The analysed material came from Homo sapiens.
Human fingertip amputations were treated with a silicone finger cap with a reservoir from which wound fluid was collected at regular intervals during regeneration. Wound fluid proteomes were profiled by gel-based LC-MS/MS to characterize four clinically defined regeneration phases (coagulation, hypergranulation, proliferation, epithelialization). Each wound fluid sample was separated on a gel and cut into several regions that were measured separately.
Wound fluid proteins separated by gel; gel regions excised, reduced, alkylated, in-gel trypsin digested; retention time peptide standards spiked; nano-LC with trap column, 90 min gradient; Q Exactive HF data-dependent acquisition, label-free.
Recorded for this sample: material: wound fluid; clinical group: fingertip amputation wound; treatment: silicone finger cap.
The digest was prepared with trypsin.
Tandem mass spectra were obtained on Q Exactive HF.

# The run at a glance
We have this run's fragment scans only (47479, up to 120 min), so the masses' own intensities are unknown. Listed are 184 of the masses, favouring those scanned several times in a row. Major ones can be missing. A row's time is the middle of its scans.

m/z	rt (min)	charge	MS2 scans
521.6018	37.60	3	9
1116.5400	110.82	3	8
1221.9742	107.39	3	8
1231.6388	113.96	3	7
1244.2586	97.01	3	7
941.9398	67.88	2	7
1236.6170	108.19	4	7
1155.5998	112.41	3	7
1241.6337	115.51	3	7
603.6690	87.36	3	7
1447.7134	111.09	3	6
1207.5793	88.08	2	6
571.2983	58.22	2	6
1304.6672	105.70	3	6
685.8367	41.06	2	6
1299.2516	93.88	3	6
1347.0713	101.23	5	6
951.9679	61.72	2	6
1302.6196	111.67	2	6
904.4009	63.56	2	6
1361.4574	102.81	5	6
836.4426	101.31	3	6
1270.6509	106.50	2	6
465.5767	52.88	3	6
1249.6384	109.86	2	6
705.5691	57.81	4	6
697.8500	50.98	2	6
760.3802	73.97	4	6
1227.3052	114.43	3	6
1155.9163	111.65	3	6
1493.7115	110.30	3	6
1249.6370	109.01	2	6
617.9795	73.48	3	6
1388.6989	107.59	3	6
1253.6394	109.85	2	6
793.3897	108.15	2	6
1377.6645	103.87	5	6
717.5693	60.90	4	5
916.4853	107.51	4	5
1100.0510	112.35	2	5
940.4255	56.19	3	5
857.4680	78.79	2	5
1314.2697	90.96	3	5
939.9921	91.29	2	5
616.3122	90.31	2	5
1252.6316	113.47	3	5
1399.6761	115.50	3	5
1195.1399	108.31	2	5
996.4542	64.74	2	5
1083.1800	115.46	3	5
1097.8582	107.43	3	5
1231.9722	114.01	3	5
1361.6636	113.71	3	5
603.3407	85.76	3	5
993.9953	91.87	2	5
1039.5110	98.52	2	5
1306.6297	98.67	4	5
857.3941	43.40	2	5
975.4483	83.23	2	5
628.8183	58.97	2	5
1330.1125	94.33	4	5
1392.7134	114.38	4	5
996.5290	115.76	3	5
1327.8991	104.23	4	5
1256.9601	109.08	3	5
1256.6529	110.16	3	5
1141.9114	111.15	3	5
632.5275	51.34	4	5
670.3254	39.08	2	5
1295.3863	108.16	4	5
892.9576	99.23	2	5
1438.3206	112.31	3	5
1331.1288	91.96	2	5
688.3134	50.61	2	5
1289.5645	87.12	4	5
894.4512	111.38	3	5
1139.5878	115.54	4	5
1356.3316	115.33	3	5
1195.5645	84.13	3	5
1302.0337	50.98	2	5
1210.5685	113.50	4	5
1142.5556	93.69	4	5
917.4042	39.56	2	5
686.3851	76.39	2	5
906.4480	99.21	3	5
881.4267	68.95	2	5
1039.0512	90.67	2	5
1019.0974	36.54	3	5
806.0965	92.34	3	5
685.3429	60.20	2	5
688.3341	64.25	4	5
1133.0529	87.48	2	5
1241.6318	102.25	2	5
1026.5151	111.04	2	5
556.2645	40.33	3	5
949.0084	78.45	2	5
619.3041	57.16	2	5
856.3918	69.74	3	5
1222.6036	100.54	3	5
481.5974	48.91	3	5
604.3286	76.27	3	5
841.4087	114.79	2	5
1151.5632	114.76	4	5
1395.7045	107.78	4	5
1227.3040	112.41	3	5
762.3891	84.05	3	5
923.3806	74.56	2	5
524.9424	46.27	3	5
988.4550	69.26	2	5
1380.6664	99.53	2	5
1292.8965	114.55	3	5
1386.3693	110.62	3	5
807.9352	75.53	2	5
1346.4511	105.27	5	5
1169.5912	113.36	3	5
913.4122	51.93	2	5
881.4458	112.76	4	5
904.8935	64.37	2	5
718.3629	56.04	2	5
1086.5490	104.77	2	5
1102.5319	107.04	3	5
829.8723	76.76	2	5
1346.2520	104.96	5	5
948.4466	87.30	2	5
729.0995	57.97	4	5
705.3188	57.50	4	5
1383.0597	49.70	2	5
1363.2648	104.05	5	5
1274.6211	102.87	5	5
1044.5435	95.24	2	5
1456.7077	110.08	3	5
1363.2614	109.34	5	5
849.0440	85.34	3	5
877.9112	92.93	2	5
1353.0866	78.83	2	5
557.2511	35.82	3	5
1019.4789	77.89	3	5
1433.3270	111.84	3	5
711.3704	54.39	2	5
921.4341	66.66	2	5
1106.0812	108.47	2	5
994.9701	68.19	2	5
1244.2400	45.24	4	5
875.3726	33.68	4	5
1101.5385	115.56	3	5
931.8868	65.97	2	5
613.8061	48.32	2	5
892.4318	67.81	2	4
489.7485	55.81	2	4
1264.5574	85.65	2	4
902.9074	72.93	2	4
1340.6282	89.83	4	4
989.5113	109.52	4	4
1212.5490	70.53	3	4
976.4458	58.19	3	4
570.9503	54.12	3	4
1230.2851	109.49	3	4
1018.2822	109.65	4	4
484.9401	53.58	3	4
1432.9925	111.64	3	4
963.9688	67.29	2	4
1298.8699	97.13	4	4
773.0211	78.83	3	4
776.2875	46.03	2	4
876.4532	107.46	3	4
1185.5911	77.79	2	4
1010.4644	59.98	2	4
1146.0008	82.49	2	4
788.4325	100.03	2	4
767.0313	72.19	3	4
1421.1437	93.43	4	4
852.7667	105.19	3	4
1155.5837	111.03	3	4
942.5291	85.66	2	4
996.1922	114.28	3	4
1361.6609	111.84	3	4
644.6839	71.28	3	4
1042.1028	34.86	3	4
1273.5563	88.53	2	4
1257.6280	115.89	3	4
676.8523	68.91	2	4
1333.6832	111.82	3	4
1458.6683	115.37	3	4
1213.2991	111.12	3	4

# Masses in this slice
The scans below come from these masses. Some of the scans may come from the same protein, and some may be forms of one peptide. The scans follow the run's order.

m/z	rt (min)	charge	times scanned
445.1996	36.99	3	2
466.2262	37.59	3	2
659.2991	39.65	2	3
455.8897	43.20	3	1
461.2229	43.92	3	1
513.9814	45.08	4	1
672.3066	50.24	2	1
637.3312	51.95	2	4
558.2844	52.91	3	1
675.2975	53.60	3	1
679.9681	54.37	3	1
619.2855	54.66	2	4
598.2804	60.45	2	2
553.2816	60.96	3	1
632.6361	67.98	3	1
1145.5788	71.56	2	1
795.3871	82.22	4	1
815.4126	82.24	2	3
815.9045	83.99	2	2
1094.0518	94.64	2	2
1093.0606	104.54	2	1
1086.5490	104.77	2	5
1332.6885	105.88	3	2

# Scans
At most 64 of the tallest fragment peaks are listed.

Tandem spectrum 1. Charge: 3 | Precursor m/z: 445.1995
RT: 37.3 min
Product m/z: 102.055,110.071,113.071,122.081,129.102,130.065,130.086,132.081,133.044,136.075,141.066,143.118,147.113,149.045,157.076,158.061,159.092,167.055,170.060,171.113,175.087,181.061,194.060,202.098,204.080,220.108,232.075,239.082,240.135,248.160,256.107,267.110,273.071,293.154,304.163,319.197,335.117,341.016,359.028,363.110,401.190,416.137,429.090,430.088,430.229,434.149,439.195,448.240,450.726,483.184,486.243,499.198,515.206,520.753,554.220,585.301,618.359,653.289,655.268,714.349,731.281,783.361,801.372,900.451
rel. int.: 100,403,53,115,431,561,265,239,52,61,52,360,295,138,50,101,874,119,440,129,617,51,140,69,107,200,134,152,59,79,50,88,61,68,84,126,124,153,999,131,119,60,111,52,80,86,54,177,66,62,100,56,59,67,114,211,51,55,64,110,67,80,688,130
Interpreted peaks:
147.11: y_1 +K
248.16: y_2 +T
319.20: y_3 +A
448.24: y_4 +E
585.30: y_5 +H
293.15: y_5^2
714.35: y_6 +E
801.37: y_7 +S
401.19: y_7^2
900.45: y_8 +V
450.73: y_8^2
486.24: y_9^2 +A
363.11: b_2 +W[Oxidation]C[Carbamidomethyl]
434.15: b_3 +A
129.10: y_1-H2O
130.09: y_1-NH3
430.23: y_4-H2O
783.36: y_7-H2O
416.14: b_3-H2O
515.21: b_4-H2O
731.28: b_6-H2O
499.20: b_8-H2O^2
175.09: a_1
335.12: a_2
439.20: parent-H2O^3
143.12: internal AV-CO
171.11: internal AV
204.08: internal C[Carbamidomethyl]A-CO
232.08: internal C[Carbamidomethyl]A
267.11: internal EH
483.18: internal SEHE
102.06: immonium E
110.07: immonium H
133.04: immonium C(cam)
159.09: immonium W
ID: W[Oxidation]C[Carbamidomethyl]AVSEHEATK
Certainty: good, 90%

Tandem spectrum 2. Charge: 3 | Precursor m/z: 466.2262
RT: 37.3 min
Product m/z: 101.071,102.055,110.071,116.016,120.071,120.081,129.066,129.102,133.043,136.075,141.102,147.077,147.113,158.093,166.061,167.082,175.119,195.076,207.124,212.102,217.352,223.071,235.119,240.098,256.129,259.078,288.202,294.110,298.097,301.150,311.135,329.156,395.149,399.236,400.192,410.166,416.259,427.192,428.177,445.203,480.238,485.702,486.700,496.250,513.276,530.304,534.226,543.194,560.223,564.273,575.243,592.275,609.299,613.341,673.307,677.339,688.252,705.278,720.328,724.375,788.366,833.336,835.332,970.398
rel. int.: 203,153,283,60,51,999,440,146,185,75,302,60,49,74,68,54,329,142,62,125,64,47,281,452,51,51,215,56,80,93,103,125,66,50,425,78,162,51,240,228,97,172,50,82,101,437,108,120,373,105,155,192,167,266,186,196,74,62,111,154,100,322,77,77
Interpreted peaks:
175.12: y_1 +R
288.20: y_2 +L
416.26: y_3 +Q
530.30: y_4 +N
677.34: y_5 +M[Oxidation]
301.15: b_2 +KD[Carbamidomethyl]
445.20: b_4 +SG
592.28: b_5 +F
720.33: b_6 +Q
158.09: y_1-NH3
399.24: y_3-NH3
513.28: y_4-NH3
613.34: y_5-CH4SO
788.37: y_6-NH3
427.19: b_4-H2O
428.18: b_4-NH3
575.24: b_5-NH3
564.27: a_5
101.07: immonium Q
120.08: immonium F
ID: KD[Carbamidomethyl]SGFQM[Oxidation]NQLR
Certainty: tentative, 40%
Also possible: [Carbamidomethyl]-KDSGFQM[Oxidation]NQLR (speculative, 30%); K[Carbamidomethyl]DSGFQM[Oxidation]NQLR (speculative, 5%)
Positional isomers that this scan does not fully resolve.

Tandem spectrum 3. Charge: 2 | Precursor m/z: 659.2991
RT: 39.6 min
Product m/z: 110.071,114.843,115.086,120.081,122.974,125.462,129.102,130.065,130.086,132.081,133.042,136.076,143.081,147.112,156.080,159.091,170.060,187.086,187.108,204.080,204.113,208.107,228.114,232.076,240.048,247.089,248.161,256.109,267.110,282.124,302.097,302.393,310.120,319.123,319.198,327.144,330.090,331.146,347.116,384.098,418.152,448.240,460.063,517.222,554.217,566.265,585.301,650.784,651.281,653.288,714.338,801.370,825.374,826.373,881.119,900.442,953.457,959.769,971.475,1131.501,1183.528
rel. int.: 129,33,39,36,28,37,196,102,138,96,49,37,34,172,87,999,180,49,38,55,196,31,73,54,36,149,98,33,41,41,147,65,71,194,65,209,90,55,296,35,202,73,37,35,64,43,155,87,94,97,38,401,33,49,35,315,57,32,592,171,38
Compared with scan 1, the neutral mass is about 15.99 Da lighter. Recurring here: scan 1's y_1, y_2, y_3, y_4, y_5, y_6, y_7 and y_8. Moved by the same mass: scan 1's b_2 to 347.12, b_3 to 418.15.
Interpreted peaks:
147.11: y_1 +K
248.16: y_2 +T
319.20: y_3 +A
448.24: y_4 +E
585.30: y_5 +H
714.34: y_6 +E
801.37: y_7 +S
900.44: y_8 +V
971.48: y_9 +A
1131.50: y_10 +C[Carbamidomethyl]
566.27: y_10^2
347.12: b_2 +WC[Carbamidomethyl]
418.15: b_3 +A
517.22: b_4 +V
129.10: y_1-H2O
130.09: y_1-NH3
953.46: y_9-H2O
319.12: a_2
650.78: parent-NH3^2
187.11: internal VS
204.08: internal C[Carbamidomethyl]A-CO
232.08: internal C[Carbamidomethyl]A
267.11: internal EH
110.07: immonium H
133.04: immonium C(cam)
159.09: immonium W
651.28: parent-NH3^2 M+1
ID: WC[Carbamidomethyl]AVSEHEATK
Certainty: firm, 99%

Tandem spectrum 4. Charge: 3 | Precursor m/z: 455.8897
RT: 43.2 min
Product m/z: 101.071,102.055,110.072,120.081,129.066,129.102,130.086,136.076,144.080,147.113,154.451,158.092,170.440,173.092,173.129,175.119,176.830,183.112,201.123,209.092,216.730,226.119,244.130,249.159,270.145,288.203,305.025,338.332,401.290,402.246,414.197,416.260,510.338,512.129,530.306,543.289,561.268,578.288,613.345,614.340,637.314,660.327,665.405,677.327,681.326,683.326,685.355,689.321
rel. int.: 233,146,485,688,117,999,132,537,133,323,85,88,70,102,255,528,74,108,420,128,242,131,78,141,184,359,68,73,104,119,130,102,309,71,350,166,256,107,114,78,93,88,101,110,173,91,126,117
Interpreted peaks:
175.12: y_1 +R
288.20: y_2 +L
416.26: y_3 +Q
530.31: y_4 +N
270.15: b_2 +[Delta:H(2)C(2)]-KD
414.20: b_4 +SG
561.27: b_5 +F
689.32: b_6 +Q
158.09: y_1-NH3
613.35: y_5-CH4SO
101.07: immonium Q
120.08: immonium F
ID: [Delta:H(2)C(2)]-KDSGFQM[Oxidation]NQLR
Certainty: speculative, 35%

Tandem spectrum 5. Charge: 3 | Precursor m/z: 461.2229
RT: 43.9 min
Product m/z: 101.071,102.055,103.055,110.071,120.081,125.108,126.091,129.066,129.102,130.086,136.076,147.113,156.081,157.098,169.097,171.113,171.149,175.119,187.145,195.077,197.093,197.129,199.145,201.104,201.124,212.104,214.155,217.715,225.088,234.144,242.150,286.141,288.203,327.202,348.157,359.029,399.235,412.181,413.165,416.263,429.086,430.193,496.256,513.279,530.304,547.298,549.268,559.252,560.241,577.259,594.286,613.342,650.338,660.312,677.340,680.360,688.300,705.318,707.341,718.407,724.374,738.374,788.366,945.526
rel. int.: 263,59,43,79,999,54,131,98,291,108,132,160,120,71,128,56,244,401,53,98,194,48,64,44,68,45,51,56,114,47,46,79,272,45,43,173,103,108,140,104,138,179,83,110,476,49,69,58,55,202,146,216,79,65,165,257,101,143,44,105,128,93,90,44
Interpreted peaks:
175.12: y_1 +R
288.20: y_2 +L
416.26: y_3 +Q
530.30: y_4 +N
677.34: y_5 +M[Oxidation]
171.11: b_1 +[Acetyl]-K
286.14: b_2 +D
430.19: b_4 +SG
577.26: b_5 +F
705.32: b_6 +Q
399.24: y_3-NH3
513.28: y_4-NH3
613.34: y_5-CH4SO
660.31: y_5-NH3
788.37: y_6-NH3
412.18: b_4-H2O
413.17: b_4-NH3
559.25: b_5-H2O
560.24: b_5-NH3
688.30: b_6-NH3
549.27: a_5
214.16: internal QL-CO
242.15: internal QL
101.07: immonium Q
120.08: immonium F
ID: [Acetyl]-KDSGFQM[Oxidation]NQLR
Certainty: good, 90%

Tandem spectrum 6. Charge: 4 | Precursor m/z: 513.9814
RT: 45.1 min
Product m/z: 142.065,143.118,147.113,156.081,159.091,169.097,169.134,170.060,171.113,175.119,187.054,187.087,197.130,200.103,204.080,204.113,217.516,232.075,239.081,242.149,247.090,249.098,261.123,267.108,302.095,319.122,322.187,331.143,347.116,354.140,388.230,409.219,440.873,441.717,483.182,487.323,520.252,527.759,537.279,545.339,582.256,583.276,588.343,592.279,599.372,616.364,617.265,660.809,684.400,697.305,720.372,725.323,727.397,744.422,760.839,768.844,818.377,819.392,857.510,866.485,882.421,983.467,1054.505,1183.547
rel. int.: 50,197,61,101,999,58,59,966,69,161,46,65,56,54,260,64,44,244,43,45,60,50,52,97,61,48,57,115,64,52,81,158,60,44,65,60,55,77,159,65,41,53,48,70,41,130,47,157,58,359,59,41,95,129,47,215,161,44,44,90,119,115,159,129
Compared with scan 3, this peptide measures about 735.31 Da heavier. Shared peaks include scan 3's b_2. Moved by the same mass: that scan's y_1 to 882.42 (y_6 here), y_2 to 983.47 (y_7 here), y_3 to 1054.51 (y_8 here), y_4 to 1183.55 (y_9 here).
Interpreted peaks:
175.12: y_1 +R
322.19: y_2 +F
409.22: y_3 +S
537.28: y_4 +Q
697.31: y_5 +C[Carbamidomethyl]
882.42: y_6 +K[Carbamidomethyl]
441.72: y_6^2
983.47: y_7 +T
1054.51: y_8 +A
527.76: y_8^2
1183.55: y_9 +E
592.28: y_9^2
660.81: y_10^2 +H
440.87: y_10^3
725.32: y_11^2 +E
768.84: y_12^2 +S
818.38: y_13^2 +V
347.12: b_2 +WC[Carbamidomethyl]
520.25: y_4-NH3
583.28: y_9-H2O^2
319.12: a_2
143.12: internal AV-CO
171.11: internal AV
204.08: internal C[Carbamidomethyl]A-CO
232.08: internal C[Carbamidomethyl]A
249.10: internal EH-H2O
267.11: internal EH
331.14: internal C[Carbamidomethyl]AV
354.14: internal SEH
483.18: internal SEHE
159.09: immonium W
ID: WC[Carbamidomethyl]AVSEHEATK[Carbamidomethyl]C[Carbamidomethyl]QSFR
Certainty: good, 90%

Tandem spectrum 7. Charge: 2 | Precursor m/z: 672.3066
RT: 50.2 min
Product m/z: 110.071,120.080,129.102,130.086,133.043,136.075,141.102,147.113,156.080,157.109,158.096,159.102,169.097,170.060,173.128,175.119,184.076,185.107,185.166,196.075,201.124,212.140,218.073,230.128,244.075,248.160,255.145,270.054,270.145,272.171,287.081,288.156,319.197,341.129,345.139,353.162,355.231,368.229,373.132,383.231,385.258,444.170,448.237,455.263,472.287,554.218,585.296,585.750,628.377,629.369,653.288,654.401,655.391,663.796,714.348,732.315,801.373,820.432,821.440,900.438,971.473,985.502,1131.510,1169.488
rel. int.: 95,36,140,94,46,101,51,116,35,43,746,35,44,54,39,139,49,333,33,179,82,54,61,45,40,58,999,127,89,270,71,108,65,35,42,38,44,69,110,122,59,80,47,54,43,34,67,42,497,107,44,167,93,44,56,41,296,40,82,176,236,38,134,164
Against scan 3, the neutral mass is about 26.02 Da heavier. Shared peaks include that scan's y_3, y_4, y_5, y_6, y_7, y_8, y_9 and y_10. Moved by the same mass: scan 3's b_2 to 373.13, b_3 to 444.17.
Interpreted peaks:
147.11: y_1 +K
248.16: y_2 +T
319.20: y_3 +A
448.24: y_4 +E
585.30: y_5 +H
714.35: y_6 +E
801.37: y_7 +S
900.44: y_8 +V
971.47: y_9 +A
1131.51: y_10 +C[Carbamidomethyl]
373.13: b_2 +[Delta:H(2)C(2)]-WC[Carbamidomethyl]
444.17: b_3 +A
129.10: y_1-H2O
130.09: y_1-NH3
185.11: a_1
345.14: a_2
663.80: parent-NH3^2
110.07: immonium H
133.04: immonium C(cam)
ID: [Delta:H(2)C(2)]-WC[Carbamidomethyl]AVSEHEATK
Certainty: good, 85%

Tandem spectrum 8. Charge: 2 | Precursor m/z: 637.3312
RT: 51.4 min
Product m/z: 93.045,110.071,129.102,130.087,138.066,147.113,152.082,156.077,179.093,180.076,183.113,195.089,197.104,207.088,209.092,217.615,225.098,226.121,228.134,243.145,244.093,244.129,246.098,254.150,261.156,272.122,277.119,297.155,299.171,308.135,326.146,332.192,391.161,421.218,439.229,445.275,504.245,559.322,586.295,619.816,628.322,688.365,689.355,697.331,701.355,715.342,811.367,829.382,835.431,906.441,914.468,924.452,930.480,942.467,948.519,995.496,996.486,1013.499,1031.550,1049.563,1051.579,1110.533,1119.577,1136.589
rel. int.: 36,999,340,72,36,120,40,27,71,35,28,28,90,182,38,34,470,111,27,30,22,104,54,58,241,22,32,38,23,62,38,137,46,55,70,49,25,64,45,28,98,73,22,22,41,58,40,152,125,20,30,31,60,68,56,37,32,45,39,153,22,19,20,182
Interpreted peaks:
147.11: y_1 +K
261.16: y_2 +N
332.19: y_3 +A
445.28: y_4 +L
559.32: y_5 +N
688.37: y_6 +E
835.43: y_7 +F
948.52: y_8 +I
1049.56: y_9 +T
1136.59: y_10 +S
225.10: b_2 +HS
326.15: b_3 +T
439.23: b_4 +I
586.30: b_5 +F
715.34: b_6 +E
829.38: b_7 +N
942.47: b_8 +L
1013.50: b_9 +A
129.10: y_1-H2O
130.09: y_1-NH3
243.15: y_2-H2O
244.13: y_2-NH3
1031.55: y_9-H2O
1119.58: y_10-NH3
207.09: b_2-H2O
308.14: b_3-H2O
421.22: b_4-H2O
697.33: b_6-H2O
811.37: b_7-H2O
924.45: b_8-H2O
995.50: b_9-H2O
996.49: b_9-NH3
1110.53: b_10-NH3
197.10: a_2
914.47: a_8
628.32: parent-H2O^2
228.13: internal NL
244.09: internal EN
277.12: internal FE
299.17: internal NLA
391.16: internal FEN
504.25: internal IFEN
110.07: immonium H
ID: HSTIFENLANK
Certainty: firm, 99%

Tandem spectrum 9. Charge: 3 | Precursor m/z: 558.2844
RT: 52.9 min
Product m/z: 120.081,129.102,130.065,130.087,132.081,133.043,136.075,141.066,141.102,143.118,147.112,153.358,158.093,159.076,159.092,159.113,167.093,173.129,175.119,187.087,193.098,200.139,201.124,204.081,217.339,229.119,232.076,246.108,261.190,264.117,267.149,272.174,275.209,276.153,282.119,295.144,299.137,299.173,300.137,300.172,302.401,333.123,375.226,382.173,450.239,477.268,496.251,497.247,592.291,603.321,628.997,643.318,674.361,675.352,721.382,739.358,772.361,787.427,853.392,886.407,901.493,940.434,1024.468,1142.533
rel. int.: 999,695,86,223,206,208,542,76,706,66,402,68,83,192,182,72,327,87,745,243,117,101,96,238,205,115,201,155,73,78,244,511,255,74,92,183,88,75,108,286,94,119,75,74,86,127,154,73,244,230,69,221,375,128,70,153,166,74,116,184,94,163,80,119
Interpreted peaks:
175.12: y_1 +R
603.32: y_5
674.36: y_6 +A
787.43: y_7 +L
901.49: y_8 +N
282.12: b_2 +H[Carbamidomethyl]S
496.25: b_4 +TI
643.32: b_5 +F
772.36: b_6 +E
886.41: b_7 +N
158.09: y_1-NH3
167.09: a_1
299.17: internal NLA
120.08: immonium F
ID: H[Carbamidomethyl]STIFENLANKADR
Certainty: fair, 70%

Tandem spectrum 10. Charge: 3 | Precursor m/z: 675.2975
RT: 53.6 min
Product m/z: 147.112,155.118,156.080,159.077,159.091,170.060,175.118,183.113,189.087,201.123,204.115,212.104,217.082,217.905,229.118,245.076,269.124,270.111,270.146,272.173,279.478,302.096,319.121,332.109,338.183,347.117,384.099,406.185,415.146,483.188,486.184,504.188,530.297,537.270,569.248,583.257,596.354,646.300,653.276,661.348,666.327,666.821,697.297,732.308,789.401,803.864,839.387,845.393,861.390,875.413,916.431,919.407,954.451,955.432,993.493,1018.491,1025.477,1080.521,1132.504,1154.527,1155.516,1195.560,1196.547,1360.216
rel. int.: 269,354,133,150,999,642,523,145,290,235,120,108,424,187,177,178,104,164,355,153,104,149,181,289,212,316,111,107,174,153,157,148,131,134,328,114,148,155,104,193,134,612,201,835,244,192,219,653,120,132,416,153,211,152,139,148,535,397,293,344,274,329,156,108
Relative to scan 6, this peptide measures about 29.03 Da lighter. The peaks in common include that scan's b_2, y_1, y_4 and y_5. Moved by the same mass, divided by the ion's charge: that scan's y_7 to 954.45, y_8 to 1025.48, y_9 to 1154.53, y_10^2 to 646.30, y_13^2 to 803.86.
Interpreted peaks:
175.12: y_1 +R
537.27: y_4 +QSF
697.30: y_5 +C[Carbamidomethyl]
954.45: y_7 +T[Formyl]K
1025.48: y_8 +A
1154.53: y_9 +E
646.30: y_10^2 +H
803.86: y_13^2 +VSE
839.39: y_14^2 +A
919.41: y_15^2 +C[Carbamidomethyl]
347.12: b_2 +WC[Carbamidomethyl]
569.25: y_9-NH3^2
319.12: a_2
159.09: immonium W
ID: WC[Carbamidomethyl]AVSEHEAT[Formyl]KC[Carbamidomethyl]QSFR
Certainty: fair, 65%
Also possible: WC[Carbamidomethyl]AVSEHEATK[Formyl]C[Carbamidomethyl]QSFR (speculative, 20%)
Positional isomers that this scan does not fully resolve.

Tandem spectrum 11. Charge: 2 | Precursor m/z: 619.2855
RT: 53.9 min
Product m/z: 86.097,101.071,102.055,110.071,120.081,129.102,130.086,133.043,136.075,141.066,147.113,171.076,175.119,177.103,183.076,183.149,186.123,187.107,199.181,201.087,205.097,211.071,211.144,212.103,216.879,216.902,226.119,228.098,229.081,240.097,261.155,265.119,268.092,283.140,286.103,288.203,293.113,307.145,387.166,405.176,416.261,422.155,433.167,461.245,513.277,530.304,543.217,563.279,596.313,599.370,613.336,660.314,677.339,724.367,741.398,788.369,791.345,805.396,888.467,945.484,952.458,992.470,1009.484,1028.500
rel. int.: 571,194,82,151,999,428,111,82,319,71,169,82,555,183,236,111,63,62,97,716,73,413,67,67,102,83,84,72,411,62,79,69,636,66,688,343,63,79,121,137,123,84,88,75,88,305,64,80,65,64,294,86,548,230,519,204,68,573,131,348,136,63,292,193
Compared with scan 5, this peptide measures about 144.09 Da lighter. Recurring here: scan 5's y_1, y_2, y_3, y_4 and y_5. Shifted by that mass: scan 5's b_4 to 286.10 (b_3 here), b_5 to 433.17 (b_4 here).
Interpreted peaks:
175.12: y_1 +R
288.20: y_2 +L
416.26: y_3 +Q
530.30: y_4 +N
677.34: y_5 +M[Oxidation]
805.40: y_6 +Q
952.46: y_7 +F
1009.48: y_8 +G
229.08: b_2 +[Delta:H(2)C(2)]-DS
286.10: b_3 +G
433.17: b_4 +F
513.28: y_4-NH3
613.34: y_5-CH4SO
660.31: y_5-NH3
741.40: y_6-CH4SO
788.37: y_6-NH3
888.47: y_7-CH4SO
945.48: y_8-CH4SO
211.07: b_2-H2O
268.09: b_3-H2O
543.22: b_5-H2O
201.09: a_2
405.18: a_4
177.10: internal GF-CO
205.10: internal GF
86.10: immonium L/I
101.07: immonium Q
120.08: immonium F
ID: [Delta:H(2)C(2)]-DSGFQM[Oxidation]NQLR
Certainty: good, 85%

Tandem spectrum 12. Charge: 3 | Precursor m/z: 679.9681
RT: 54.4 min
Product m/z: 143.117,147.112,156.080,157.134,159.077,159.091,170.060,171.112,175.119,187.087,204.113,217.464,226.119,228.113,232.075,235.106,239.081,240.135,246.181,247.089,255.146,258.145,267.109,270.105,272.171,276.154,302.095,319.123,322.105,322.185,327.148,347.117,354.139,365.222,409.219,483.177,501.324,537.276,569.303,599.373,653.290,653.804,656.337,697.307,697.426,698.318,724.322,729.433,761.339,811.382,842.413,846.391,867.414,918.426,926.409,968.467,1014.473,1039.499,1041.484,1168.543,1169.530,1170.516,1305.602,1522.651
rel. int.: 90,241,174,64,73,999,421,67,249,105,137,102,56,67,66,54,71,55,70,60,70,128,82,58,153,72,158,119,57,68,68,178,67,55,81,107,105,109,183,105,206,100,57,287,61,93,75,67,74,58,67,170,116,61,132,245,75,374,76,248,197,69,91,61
Compared with scan 6, this peptide measures about 15.01 Da lighter. The peaks in common include that scan's b_2, y_1, y_2, y_3, y_4 and y_5. Moved by the same mass, divided by the ion's charge: scan 6's y_6 to 867.41, y_7 to 968.47, y_8 to 1039.50, y_9 to 1168.54, y_12^2 to 761.34.
Interpreted peaks:
175.12: y_1 +R
322.19: y_2 +F
409.22: y_3 +S
537.28: y_4 +Q
697.31: y_5 +C[Carbamidomethyl]
867.41: y_6 +K[Acetyl]
968.47: y_7 +T
1039.50: y_8 +A
1168.54: y_9 +E
1305.60: y_10 +H
761.34: y_12^2 +SE
846.39: y_14^2 +AV
926.41: y_15^2 +C[Carbamidomethyl]
347.12: b_2 +WC[Carbamidomethyl]
319.12: a_2
171.11: internal AV
232.08: internal C[Carbamidomethyl]A
235.11: internal SF
240.14: internal AVS-H2O
258.15: internal AVS
267.11: internal EH
354.14: internal SEH
143.12: immonium K(ac)
159.09: immonium W
ID: WC[Carbamidomethyl]AVSEHEATK[Acetyl]C[Carbamidomethyl]QSFR
Certainty: good, 90%

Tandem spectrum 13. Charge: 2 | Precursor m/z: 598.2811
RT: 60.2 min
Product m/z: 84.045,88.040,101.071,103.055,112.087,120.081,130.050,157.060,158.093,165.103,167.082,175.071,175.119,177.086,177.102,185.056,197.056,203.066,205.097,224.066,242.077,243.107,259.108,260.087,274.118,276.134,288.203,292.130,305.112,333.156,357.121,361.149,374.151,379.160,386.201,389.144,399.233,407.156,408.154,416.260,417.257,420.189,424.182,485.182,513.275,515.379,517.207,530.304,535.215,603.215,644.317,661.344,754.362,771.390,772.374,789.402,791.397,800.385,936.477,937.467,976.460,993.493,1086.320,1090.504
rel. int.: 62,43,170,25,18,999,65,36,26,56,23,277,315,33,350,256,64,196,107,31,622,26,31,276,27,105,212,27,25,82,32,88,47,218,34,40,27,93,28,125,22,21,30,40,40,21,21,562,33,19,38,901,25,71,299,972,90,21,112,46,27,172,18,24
Against scan 11, the neutral mass is about 42.01 Da lighter. Shared peaks include that scan's y_1, y_2, y_3 and y_4.
Interpreted peaks:
175.12: y_1 +R
288.20: y_2 +L
416.26: y_3 +Q
530.30: y_4 +N
661.34: y_5 +M
789.40: y_6 +Q
936.48: y_7 +F
993.49: y_8 +G
203.07: b_2 +DS
260.09: b_3 +G
407.16: b_4 +F
535.22: b_5 +Q
158.09: y_1-NH3
399.23: y_3-NH3
513.28: y_4-NH3
644.32: y_5-NH3
772.37: y_6-NH3
976.46: y_8-NH3
185.06: b_2-H2O
242.08: b_3-H2O
389.14: b_4-H2O
517.21: b_5-H2O
88.04: a_1
175.07: a_2
379.16: a_4
177.10: internal GF-CO
205.10: internal GF
243.11: internal NQ
274.12: internal SGF-H2O
276.13: internal FQ
292.13: internal SGF
333.16: internal GFQ
374.15: internal QMN
420.19: internal SGFQ
84.05: immonium Q-NH3
101.07: immonium Q
112.09: immonium R-NH3
120.08: immonium F
ID: DSGFQMNQLR
Certainty: firm, 99%

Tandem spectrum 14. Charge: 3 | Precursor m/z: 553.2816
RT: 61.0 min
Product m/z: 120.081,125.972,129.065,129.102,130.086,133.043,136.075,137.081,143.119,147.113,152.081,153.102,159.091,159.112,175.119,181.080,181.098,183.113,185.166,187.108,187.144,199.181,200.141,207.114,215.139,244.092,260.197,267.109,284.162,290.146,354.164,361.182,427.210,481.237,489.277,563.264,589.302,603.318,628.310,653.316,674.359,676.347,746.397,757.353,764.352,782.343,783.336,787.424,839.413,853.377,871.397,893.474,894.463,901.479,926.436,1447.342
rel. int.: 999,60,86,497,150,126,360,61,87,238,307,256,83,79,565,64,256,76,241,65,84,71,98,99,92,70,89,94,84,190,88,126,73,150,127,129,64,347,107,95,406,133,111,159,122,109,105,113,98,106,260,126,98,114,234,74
Interpreted peaks:
175.12: y_1 +R
290.15: y_2 +D
361.18: y_3 +A
181.10: y_3^2
489.28: y_4 +K
603.32: y_5 +N
674.36: y_6 +A
901.48: y_8 +NL
589.30: y_10^2 +FE
267.11: b_2 +[Acetyl]-HS
481.24: b_4 +TI
628.31: b_5 +F
757.35: b_6 +E
871.40: b_7 +N
853.38: b_7-H2O
152.08: a_1
187.14: internal TI-CO
200.14: internal KA
215.14: internal TI
244.09: internal EN
120.08: immonium F
ID: [Acetyl]-HSTIFENLANKADR
Certainty: fair, 70%

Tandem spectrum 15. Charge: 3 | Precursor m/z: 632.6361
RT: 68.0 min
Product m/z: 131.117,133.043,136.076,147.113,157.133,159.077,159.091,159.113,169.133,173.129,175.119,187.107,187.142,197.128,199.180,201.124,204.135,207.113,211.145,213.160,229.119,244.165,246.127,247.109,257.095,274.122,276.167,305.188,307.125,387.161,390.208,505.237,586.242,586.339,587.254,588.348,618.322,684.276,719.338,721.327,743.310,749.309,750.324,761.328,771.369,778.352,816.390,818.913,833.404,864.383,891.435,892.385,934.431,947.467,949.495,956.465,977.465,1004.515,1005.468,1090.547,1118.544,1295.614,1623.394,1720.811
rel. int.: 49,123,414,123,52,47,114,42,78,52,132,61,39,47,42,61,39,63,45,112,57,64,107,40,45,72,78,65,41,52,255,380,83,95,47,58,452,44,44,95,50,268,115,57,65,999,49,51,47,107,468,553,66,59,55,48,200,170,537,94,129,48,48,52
Interpreted peaks:
175.12: y_1 +R
276.17: y_2 +T
390.21: y_3 +N
505.24: y_4 +D
618.32: y_5 +L
778.35: y_6 +C[Carbamidomethyl]
891.44: y_7 +L
1004.52: y_8 +L
749.31: b_6
892.39: b_7 +E[Methyl]
1005.47: b_8 +L
1118.54: b_9 +L
761.33: y_6-NH3
159.08: a_2
721.33: a_6
864.38: a_7
977.47: a_8
1090.55: a_9
201.12: internal LD-CO
229.12: internal LD
246.13: internal LC[Carbamidomethyl]-CO
274.12: internal LC[Carbamidomethyl]
387.16: internal DRD
133.04: immonium C(cam)
136.08: immonium Y
ID: ADRDQYE[Methyl]LLC[Carbamidomethyl]LDNTR
Certainty: good, 85%

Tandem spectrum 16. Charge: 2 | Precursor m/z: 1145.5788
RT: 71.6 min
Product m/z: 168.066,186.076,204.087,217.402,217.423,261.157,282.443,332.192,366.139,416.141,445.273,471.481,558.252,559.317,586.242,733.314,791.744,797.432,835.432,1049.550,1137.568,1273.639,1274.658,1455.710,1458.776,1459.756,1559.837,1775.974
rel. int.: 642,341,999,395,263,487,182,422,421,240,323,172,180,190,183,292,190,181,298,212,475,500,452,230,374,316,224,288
Relative to scan 8, the neutral mass is about 1016.50 Da heavier. The peaks in common include that scan's y_2, y_3, y_4, y_5, y_7 and y_9. Shifted by that mass: scan 8's b_4 to 1455.71 (b_14 here).
Interpreted peaks:
261.16: y_2 +NK
332.19: y_3 +A
445.27: y_4 +L
559.32: y_5 +N
835.43: y_7 +FE
1049.55: y_9 +TI
1273.64: y_11 +HS
1458.78: y_12 +K[Carbamidomethyl]
1775.97: y_15 +AFV
416.14: b_5
586.24: b_7 +VA
733.31: b_8 +F
1455.71: b_14
558.25: a_7
ID: DGAGDVAFVK[Carbamidomethyl]HSTIFENLANK
Certainty: fair, 70%

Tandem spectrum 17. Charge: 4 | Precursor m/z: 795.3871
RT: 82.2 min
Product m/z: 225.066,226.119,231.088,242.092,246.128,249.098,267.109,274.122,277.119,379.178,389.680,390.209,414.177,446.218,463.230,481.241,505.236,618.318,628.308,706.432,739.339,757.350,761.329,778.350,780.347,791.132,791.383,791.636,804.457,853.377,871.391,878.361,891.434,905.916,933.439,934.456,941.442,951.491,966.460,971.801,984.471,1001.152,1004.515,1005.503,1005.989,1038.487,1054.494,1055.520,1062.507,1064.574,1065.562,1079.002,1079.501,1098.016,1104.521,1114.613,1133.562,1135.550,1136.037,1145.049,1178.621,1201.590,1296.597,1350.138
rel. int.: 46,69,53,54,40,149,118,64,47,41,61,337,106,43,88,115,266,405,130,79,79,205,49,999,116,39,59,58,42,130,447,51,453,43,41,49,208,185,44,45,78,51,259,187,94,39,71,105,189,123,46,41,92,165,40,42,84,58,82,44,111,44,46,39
Against scan 15, the neutral mass is about 1282.63 Da heavier. The peaks in common include scan 15's y_3, y_4, y_5, y_6, y_7 and y_8.
Interpreted peaks:
390.21: y_3 +NTR
505.24: y_4 +D
618.32: y_5 +L
778.35: y_6 +C[Carbamidomethyl]
389.68: y_6^2
891.43: y_7 +L
446.22: y_7^2
1004.52: y_8 +L
1133.56: y_9 +E
905.92: y_14^2
941.44: y_15^2 +A
1062.51: y_17^2 +NK
1098.02: y_18^2 +A
267.11: b_2 +[Acetyl]-HS
481.24: b_4 +TI
628.31: b_5 +F
757.35: b_6 +E
379.18: b_6^2
871.39: b_7 +N
984.47: b_8 +L
1055.52: b_9 +A
761.33: y_6-NH3
249.10: b_2-H2O
463.23: b_4-H2O
739.34: b_6-H2O
853.38: b_7-H2O
966.46: b_8-H2O
1038.49: b_9-NH3
933.44: b_16-NH3^2
1079.00: b_18-H2O^2
1079.50: b_18-NH3^2
1135.55: b_19-H2O^2
1136.04: b_19-NH3^2
791.13: parent-NH3^4
246.13: internal LC[Carbamidomethyl]-CO
274.12: internal LC[Carbamidomethyl]
277.12: internal FE
791.38: parent-NH3^4 M+1
791.64: parent-NH3^4 M+2
ID: [Acetyl]-HSTIFENLANKADRDQYELLC[Carbamidomethyl]LDNTR
Certainty: good, 85%

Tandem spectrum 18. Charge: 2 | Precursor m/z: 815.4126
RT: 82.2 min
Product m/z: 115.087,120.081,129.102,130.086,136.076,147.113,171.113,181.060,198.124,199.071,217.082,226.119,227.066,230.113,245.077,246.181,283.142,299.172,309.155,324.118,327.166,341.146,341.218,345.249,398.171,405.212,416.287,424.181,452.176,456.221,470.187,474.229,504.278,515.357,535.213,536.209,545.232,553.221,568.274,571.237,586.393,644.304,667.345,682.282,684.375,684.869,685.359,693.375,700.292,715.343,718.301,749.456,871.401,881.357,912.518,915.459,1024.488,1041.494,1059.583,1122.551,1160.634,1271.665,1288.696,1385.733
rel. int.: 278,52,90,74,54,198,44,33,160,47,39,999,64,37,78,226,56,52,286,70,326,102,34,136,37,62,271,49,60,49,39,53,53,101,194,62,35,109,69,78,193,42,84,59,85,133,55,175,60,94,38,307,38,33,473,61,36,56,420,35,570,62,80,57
Interpreted peaks:
147.11: y_1 +K
246.18: y_2 +V
345.25: y_3 +V
416.29: y_4 +A
515.36: y_5 +V
586.39: y_6 +A
749.46: y_7 +Y
912.52: y_8 +Y
1059.58: y_9 +F
1160.63: y_10 +T
1288.70: y_11 +Q
1385.73: y_12 +P
693.38: y_12^2
245.08: b_2 +ED
470.19: b_4 +PQ
571.24: b_5 +T
718.30: b_6 +F
881.36: b_7 +Y
129.10: y_1-H2O
130.09: y_1-NH3
1271.67: y_11-NH3
684.38: y_12-H2O^2
684.87: y_12-NH3^2
227.07: b_2-H2O
324.12: b_3-H2O
452.18: b_4-H2O
553.22: b_5-H2O
700.29: b_6-H2O
217.08: a_2
171.11: internal AV
198.12: internal PQ-CO
226.12: internal PQ
230.11: internal QT
309.16: internal PQT-H2O
327.17: internal PQT
341.15: internal DPQ
341.22: internal AVAV
398.17: internal YYA
405.21: internal YAVA
120.08: immonium F
136.08: immonium Y
ID: EDPQTFYYAVAVVK
Certainty: firm, 99%

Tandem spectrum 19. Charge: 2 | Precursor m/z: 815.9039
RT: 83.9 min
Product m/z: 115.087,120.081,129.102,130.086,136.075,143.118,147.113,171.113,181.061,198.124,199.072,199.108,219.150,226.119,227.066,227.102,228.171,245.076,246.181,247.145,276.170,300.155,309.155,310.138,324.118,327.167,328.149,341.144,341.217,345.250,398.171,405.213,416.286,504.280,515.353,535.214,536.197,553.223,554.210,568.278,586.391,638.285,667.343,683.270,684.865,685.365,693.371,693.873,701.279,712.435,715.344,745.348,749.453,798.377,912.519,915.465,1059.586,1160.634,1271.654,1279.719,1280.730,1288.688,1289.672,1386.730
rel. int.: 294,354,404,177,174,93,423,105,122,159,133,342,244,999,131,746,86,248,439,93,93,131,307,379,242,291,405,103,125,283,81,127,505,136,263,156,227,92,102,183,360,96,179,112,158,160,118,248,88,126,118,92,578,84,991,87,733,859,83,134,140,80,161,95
Against scan 18, the neutral mass is about 0.98 Da heavier. Recurring here: that scan's y_3, y_4, y_5, y_6, y_7, y_8, y_9 and y_10. Shifted by that mass, divided by the ion's charge: scan 18's y_11 to 1289.67, y_12 to 1386.73, y_12^2 to 693.87.
Interpreted peaks:
147.11: y_1 +K
246.18: y_2 +V
345.25: y_3 +V
416.29: y_4 +A
515.35: y_5 +V
586.39: y_6 +A
749.45: y_7 +Y
912.52: y_8 +Y
1059.59: y_9 +F
1160.63: y_10 +T
1289.67: y_11 +Q[Deamidated]
1386.73: y_12 +P
693.87: y_12^2
245.08: b_2 +ED
129.10: y_1-H2O
130.09: y_1-NH3
228.17: y_2-H2O
684.87: y_12-H2O^2
227.07: b_2-H2O
324.12: b_3-H2O
554.21: b_5-H2O
701.28: b_6-H2O
143.12: internal AV-CO
171.11: internal AV
199.11: internal PQ[Deamidated]-CO
227.10: internal PQ[Deamidated]
310.14: internal PQ[Deamidated]T-H2O
328.15: internal PQ[Deamidated]T
341.22: internal AVAV
398.17: internal YYA
405.21: internal YAVA
638.29: internal PQ[Deamidated]TFY
120.08: immonium F
136.08: immonium Y
685.37: y_12-H2O^2 M+1
ID: EDPQ[Deamidated]TFYYAVAVVK
Certainty: firm, 99%

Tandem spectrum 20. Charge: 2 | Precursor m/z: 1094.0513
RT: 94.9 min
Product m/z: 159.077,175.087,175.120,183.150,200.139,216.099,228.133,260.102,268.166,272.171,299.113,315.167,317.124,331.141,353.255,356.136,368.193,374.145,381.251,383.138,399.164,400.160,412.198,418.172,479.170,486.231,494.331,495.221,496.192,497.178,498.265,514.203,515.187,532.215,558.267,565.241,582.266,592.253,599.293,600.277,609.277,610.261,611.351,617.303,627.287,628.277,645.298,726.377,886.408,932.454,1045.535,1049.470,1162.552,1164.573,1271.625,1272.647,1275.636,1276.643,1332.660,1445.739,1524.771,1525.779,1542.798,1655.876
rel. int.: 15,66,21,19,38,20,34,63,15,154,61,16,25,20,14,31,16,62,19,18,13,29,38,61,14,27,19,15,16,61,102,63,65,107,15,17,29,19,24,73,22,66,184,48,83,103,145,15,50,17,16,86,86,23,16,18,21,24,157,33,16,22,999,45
Interpreted peaks:
175.12: y_1 +R
272.17: y_2 +P
498.27: y_4 +PE
611.35: y_5 +L
726.38: y_6 +D
886.41: y_7 +C[Carbamidomethyl]
1049.47: y_8 +Y
1162.55: y_9 +L
1275.64: y_10 +L
1332.66: y_11 +G
1445.74: y_12 +I
1542.80: y_13 +P
1655.88: y_14 +I
159.08: b_2 +SA
216.10: b_3 +G
418.17: b_4 +W[Oxidation]
532.22: b_5 +N
645.30: b_6 +I
1525.78: y_13-NH3
400.16: b_4-H2O
514.20: b_5-H2O
515.19: b_5-NH3
627.29: b_6-H2O
628.28: b_6-NH3
617.30: a_6
200.14: internal NI-CO
228.13: internal NI
260.10: internal GW[Oxidation]
268.17: internal PIG
317.12: internal W[Oxidation]N
331.14: internal AGW[Oxidation]
374.15: internal GW[Oxidation]N
381.25: internal IPIG
494.33: internal PIGLL
1276.64: y_10 M+1
ID: SAGW[Oxidation]NIPIGLLYC[Carbamidomethyl]DLPEPR
Certainty: good, 90%

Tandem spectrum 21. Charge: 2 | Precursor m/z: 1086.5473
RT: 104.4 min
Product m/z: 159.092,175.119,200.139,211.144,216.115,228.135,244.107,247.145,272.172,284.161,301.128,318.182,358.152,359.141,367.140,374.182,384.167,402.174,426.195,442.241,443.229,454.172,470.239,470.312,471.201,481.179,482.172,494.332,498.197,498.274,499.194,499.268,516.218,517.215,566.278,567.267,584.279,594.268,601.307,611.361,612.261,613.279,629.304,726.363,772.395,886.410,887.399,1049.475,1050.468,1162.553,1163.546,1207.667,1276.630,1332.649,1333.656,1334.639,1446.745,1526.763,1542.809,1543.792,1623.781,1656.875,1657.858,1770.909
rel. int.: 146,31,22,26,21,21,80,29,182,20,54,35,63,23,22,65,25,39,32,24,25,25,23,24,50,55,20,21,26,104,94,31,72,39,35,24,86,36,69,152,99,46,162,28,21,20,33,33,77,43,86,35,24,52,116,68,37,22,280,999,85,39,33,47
Interpreted peaks: none
ID: none found

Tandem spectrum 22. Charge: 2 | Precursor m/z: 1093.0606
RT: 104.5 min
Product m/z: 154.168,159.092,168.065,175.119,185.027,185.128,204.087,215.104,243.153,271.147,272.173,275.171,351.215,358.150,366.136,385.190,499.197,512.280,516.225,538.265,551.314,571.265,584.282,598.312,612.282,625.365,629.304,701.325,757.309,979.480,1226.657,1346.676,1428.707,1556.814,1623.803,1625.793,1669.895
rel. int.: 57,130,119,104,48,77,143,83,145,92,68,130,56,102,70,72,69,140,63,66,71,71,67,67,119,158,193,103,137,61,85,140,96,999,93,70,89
Interpreted peaks:
175.12: y_1 +R
272.17: y_2 +P
512.28: y_4 +PE[Methyl]
625.37: y_5 +L
1346.68: y_11
1556.81: y_13 +PI
1669.90: y_14 +I
516.23: b_5
629.30: b_6 +I
499.20: b_5-NH3
612.28: b_6-NH3
1428.71: b_13-NH3
358.15: internal GWN
159.09: immonium W
ID: SAGWNIPIGLLYC[Carbamidomethyl]DLPE[Methyl]PR
Certainty: tentative, 40%

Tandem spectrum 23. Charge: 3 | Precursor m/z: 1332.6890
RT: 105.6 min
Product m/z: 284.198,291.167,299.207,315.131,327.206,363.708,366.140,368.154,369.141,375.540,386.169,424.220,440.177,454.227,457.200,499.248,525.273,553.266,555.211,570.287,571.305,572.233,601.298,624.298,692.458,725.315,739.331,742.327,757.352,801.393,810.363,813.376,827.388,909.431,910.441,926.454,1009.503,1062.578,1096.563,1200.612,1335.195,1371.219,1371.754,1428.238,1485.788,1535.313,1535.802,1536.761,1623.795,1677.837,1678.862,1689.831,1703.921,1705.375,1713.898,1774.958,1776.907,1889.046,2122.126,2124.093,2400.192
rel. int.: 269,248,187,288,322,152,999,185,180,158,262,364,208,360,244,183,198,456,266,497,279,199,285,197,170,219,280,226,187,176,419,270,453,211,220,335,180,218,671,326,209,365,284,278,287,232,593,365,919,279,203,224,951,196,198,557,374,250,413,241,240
Interpreted peaks:
291.17: y_3 +GSK
454.23: y_4 +Y
601.30: y_5 +F
1096.56: y_10
1889.05: y_17
1371.22: y_25^2
1535.80: y_28^2 +TLD
1713.90: y_32^2
327.21: b_4
570.29: b_6 +NE
827.39: b_9 +ADA
926.45: b_10 +V
1705.38: y_32-NH3^2
424.22: b_5-NH3
553.27: b_6-NH3
624.30: b_7-NH3
739.33: b_8-NH3
810.36: b_9-NH3
909.43: b_10-NH3
1009.50: b_11-H2O
299.21: a_4
315.13: internal ANE
386.17: internal AANE
440.18: internal EFY
910.44: b_10-NH3 M+1
ID: AIAANEADAVTLDAGLVYDAYLAPNNLK[Trimethyl]PVVAEFYGSK
Certainty: speculative, 35%

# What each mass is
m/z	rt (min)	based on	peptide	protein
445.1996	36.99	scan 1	W[Oxidation]C[Carbamidomethyl]AVSEHEATK	TF
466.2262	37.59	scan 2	KD[Carbamidomethyl]SGFQM[Oxidation]NQLR (only a guess)	TF, if the peptide is right
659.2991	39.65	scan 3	WC[Carbamidomethyl]AVSEHEATK	TF
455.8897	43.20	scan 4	[Delta:H(2)C(2)]-KDSGFQM[Oxidation]NQLR (only a guess)	TF, if the peptide is right
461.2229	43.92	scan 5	[Acetyl]-KDSGFQM[Oxidation]NQLR	TF
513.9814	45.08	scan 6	WC[Carbamidomethyl]AVSEHEATK[Carbamidomethyl]C[Carbamidomethyl]QSFR	TF
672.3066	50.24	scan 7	[Delta:H(2)C(2)]-WC[Carbamidomethyl]AVSEHEATK	TF
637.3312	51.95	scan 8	HSTIFENLANK	TF
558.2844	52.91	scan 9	H[Carbamidomethyl]STIFENLANKADR (uncertain)	TF, if the peptide is right
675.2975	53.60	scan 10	WC[Carbamidomethyl]AVSEHEAT[Formyl]KC[Carbamidomethyl]QSFR (site uncertain)	TF
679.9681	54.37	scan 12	WC[Carbamidomethyl]AVSEHEATK[Acetyl]C[Carbamidomethyl]QSFR	TF
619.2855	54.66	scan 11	[Delta:H(2)C(2)]-DSGFQM[Oxidation]NQLR	TF
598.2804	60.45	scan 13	DSGFQMNQLR	TF
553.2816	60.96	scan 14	[Acetyl]-HSTIFENLANKADR (uncertain)	TF, if the peptide is right
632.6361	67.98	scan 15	ADRDQYE[Methyl]LLC[Carbamidomethyl]LDNTR	TF
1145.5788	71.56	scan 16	DGAGDVAFVK[Carbamidomethyl]HSTIFENLANK (uncertain)	TF, if the peptide is right
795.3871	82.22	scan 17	[Acetyl]-HSTIFENLANKADRDQYELLC[Carbamidomethyl]LDNTR	TF
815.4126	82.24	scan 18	EDPQTFYYAVAVVK	TF
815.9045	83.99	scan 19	EDPQ[Deamidated]TFYYAVAVVK	TF
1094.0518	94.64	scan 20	SAGW[Oxidation]NIPIGLLYC[Carbamidomethyl]DLPEPR	TF
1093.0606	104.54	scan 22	SAGWNIPIGLLYC[Carbamidomethyl]DLPE[Methyl]PR (only a guess)	TF, if the peptide is right
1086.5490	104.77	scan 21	no label	-
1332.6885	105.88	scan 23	AIAANEADAVTLDAGLVYDAYLAPNNLK[Trimethyl]PVVAEFYGSK (only a guess)	TF, if the peptide is right

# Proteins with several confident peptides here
- Scans 1, 3, 5, 6, 7, 8, 10, 11, 12, 13, 15, 17, 18, 19 and 20: 9 peptides of Serotransferrin (TF, P02787). These scans cover residues 27-42, 108-132, 144-162 and 226-251 of its 698 residues. Scans 2, 4, 9, 14, 16, 22 and 23 may belong here too.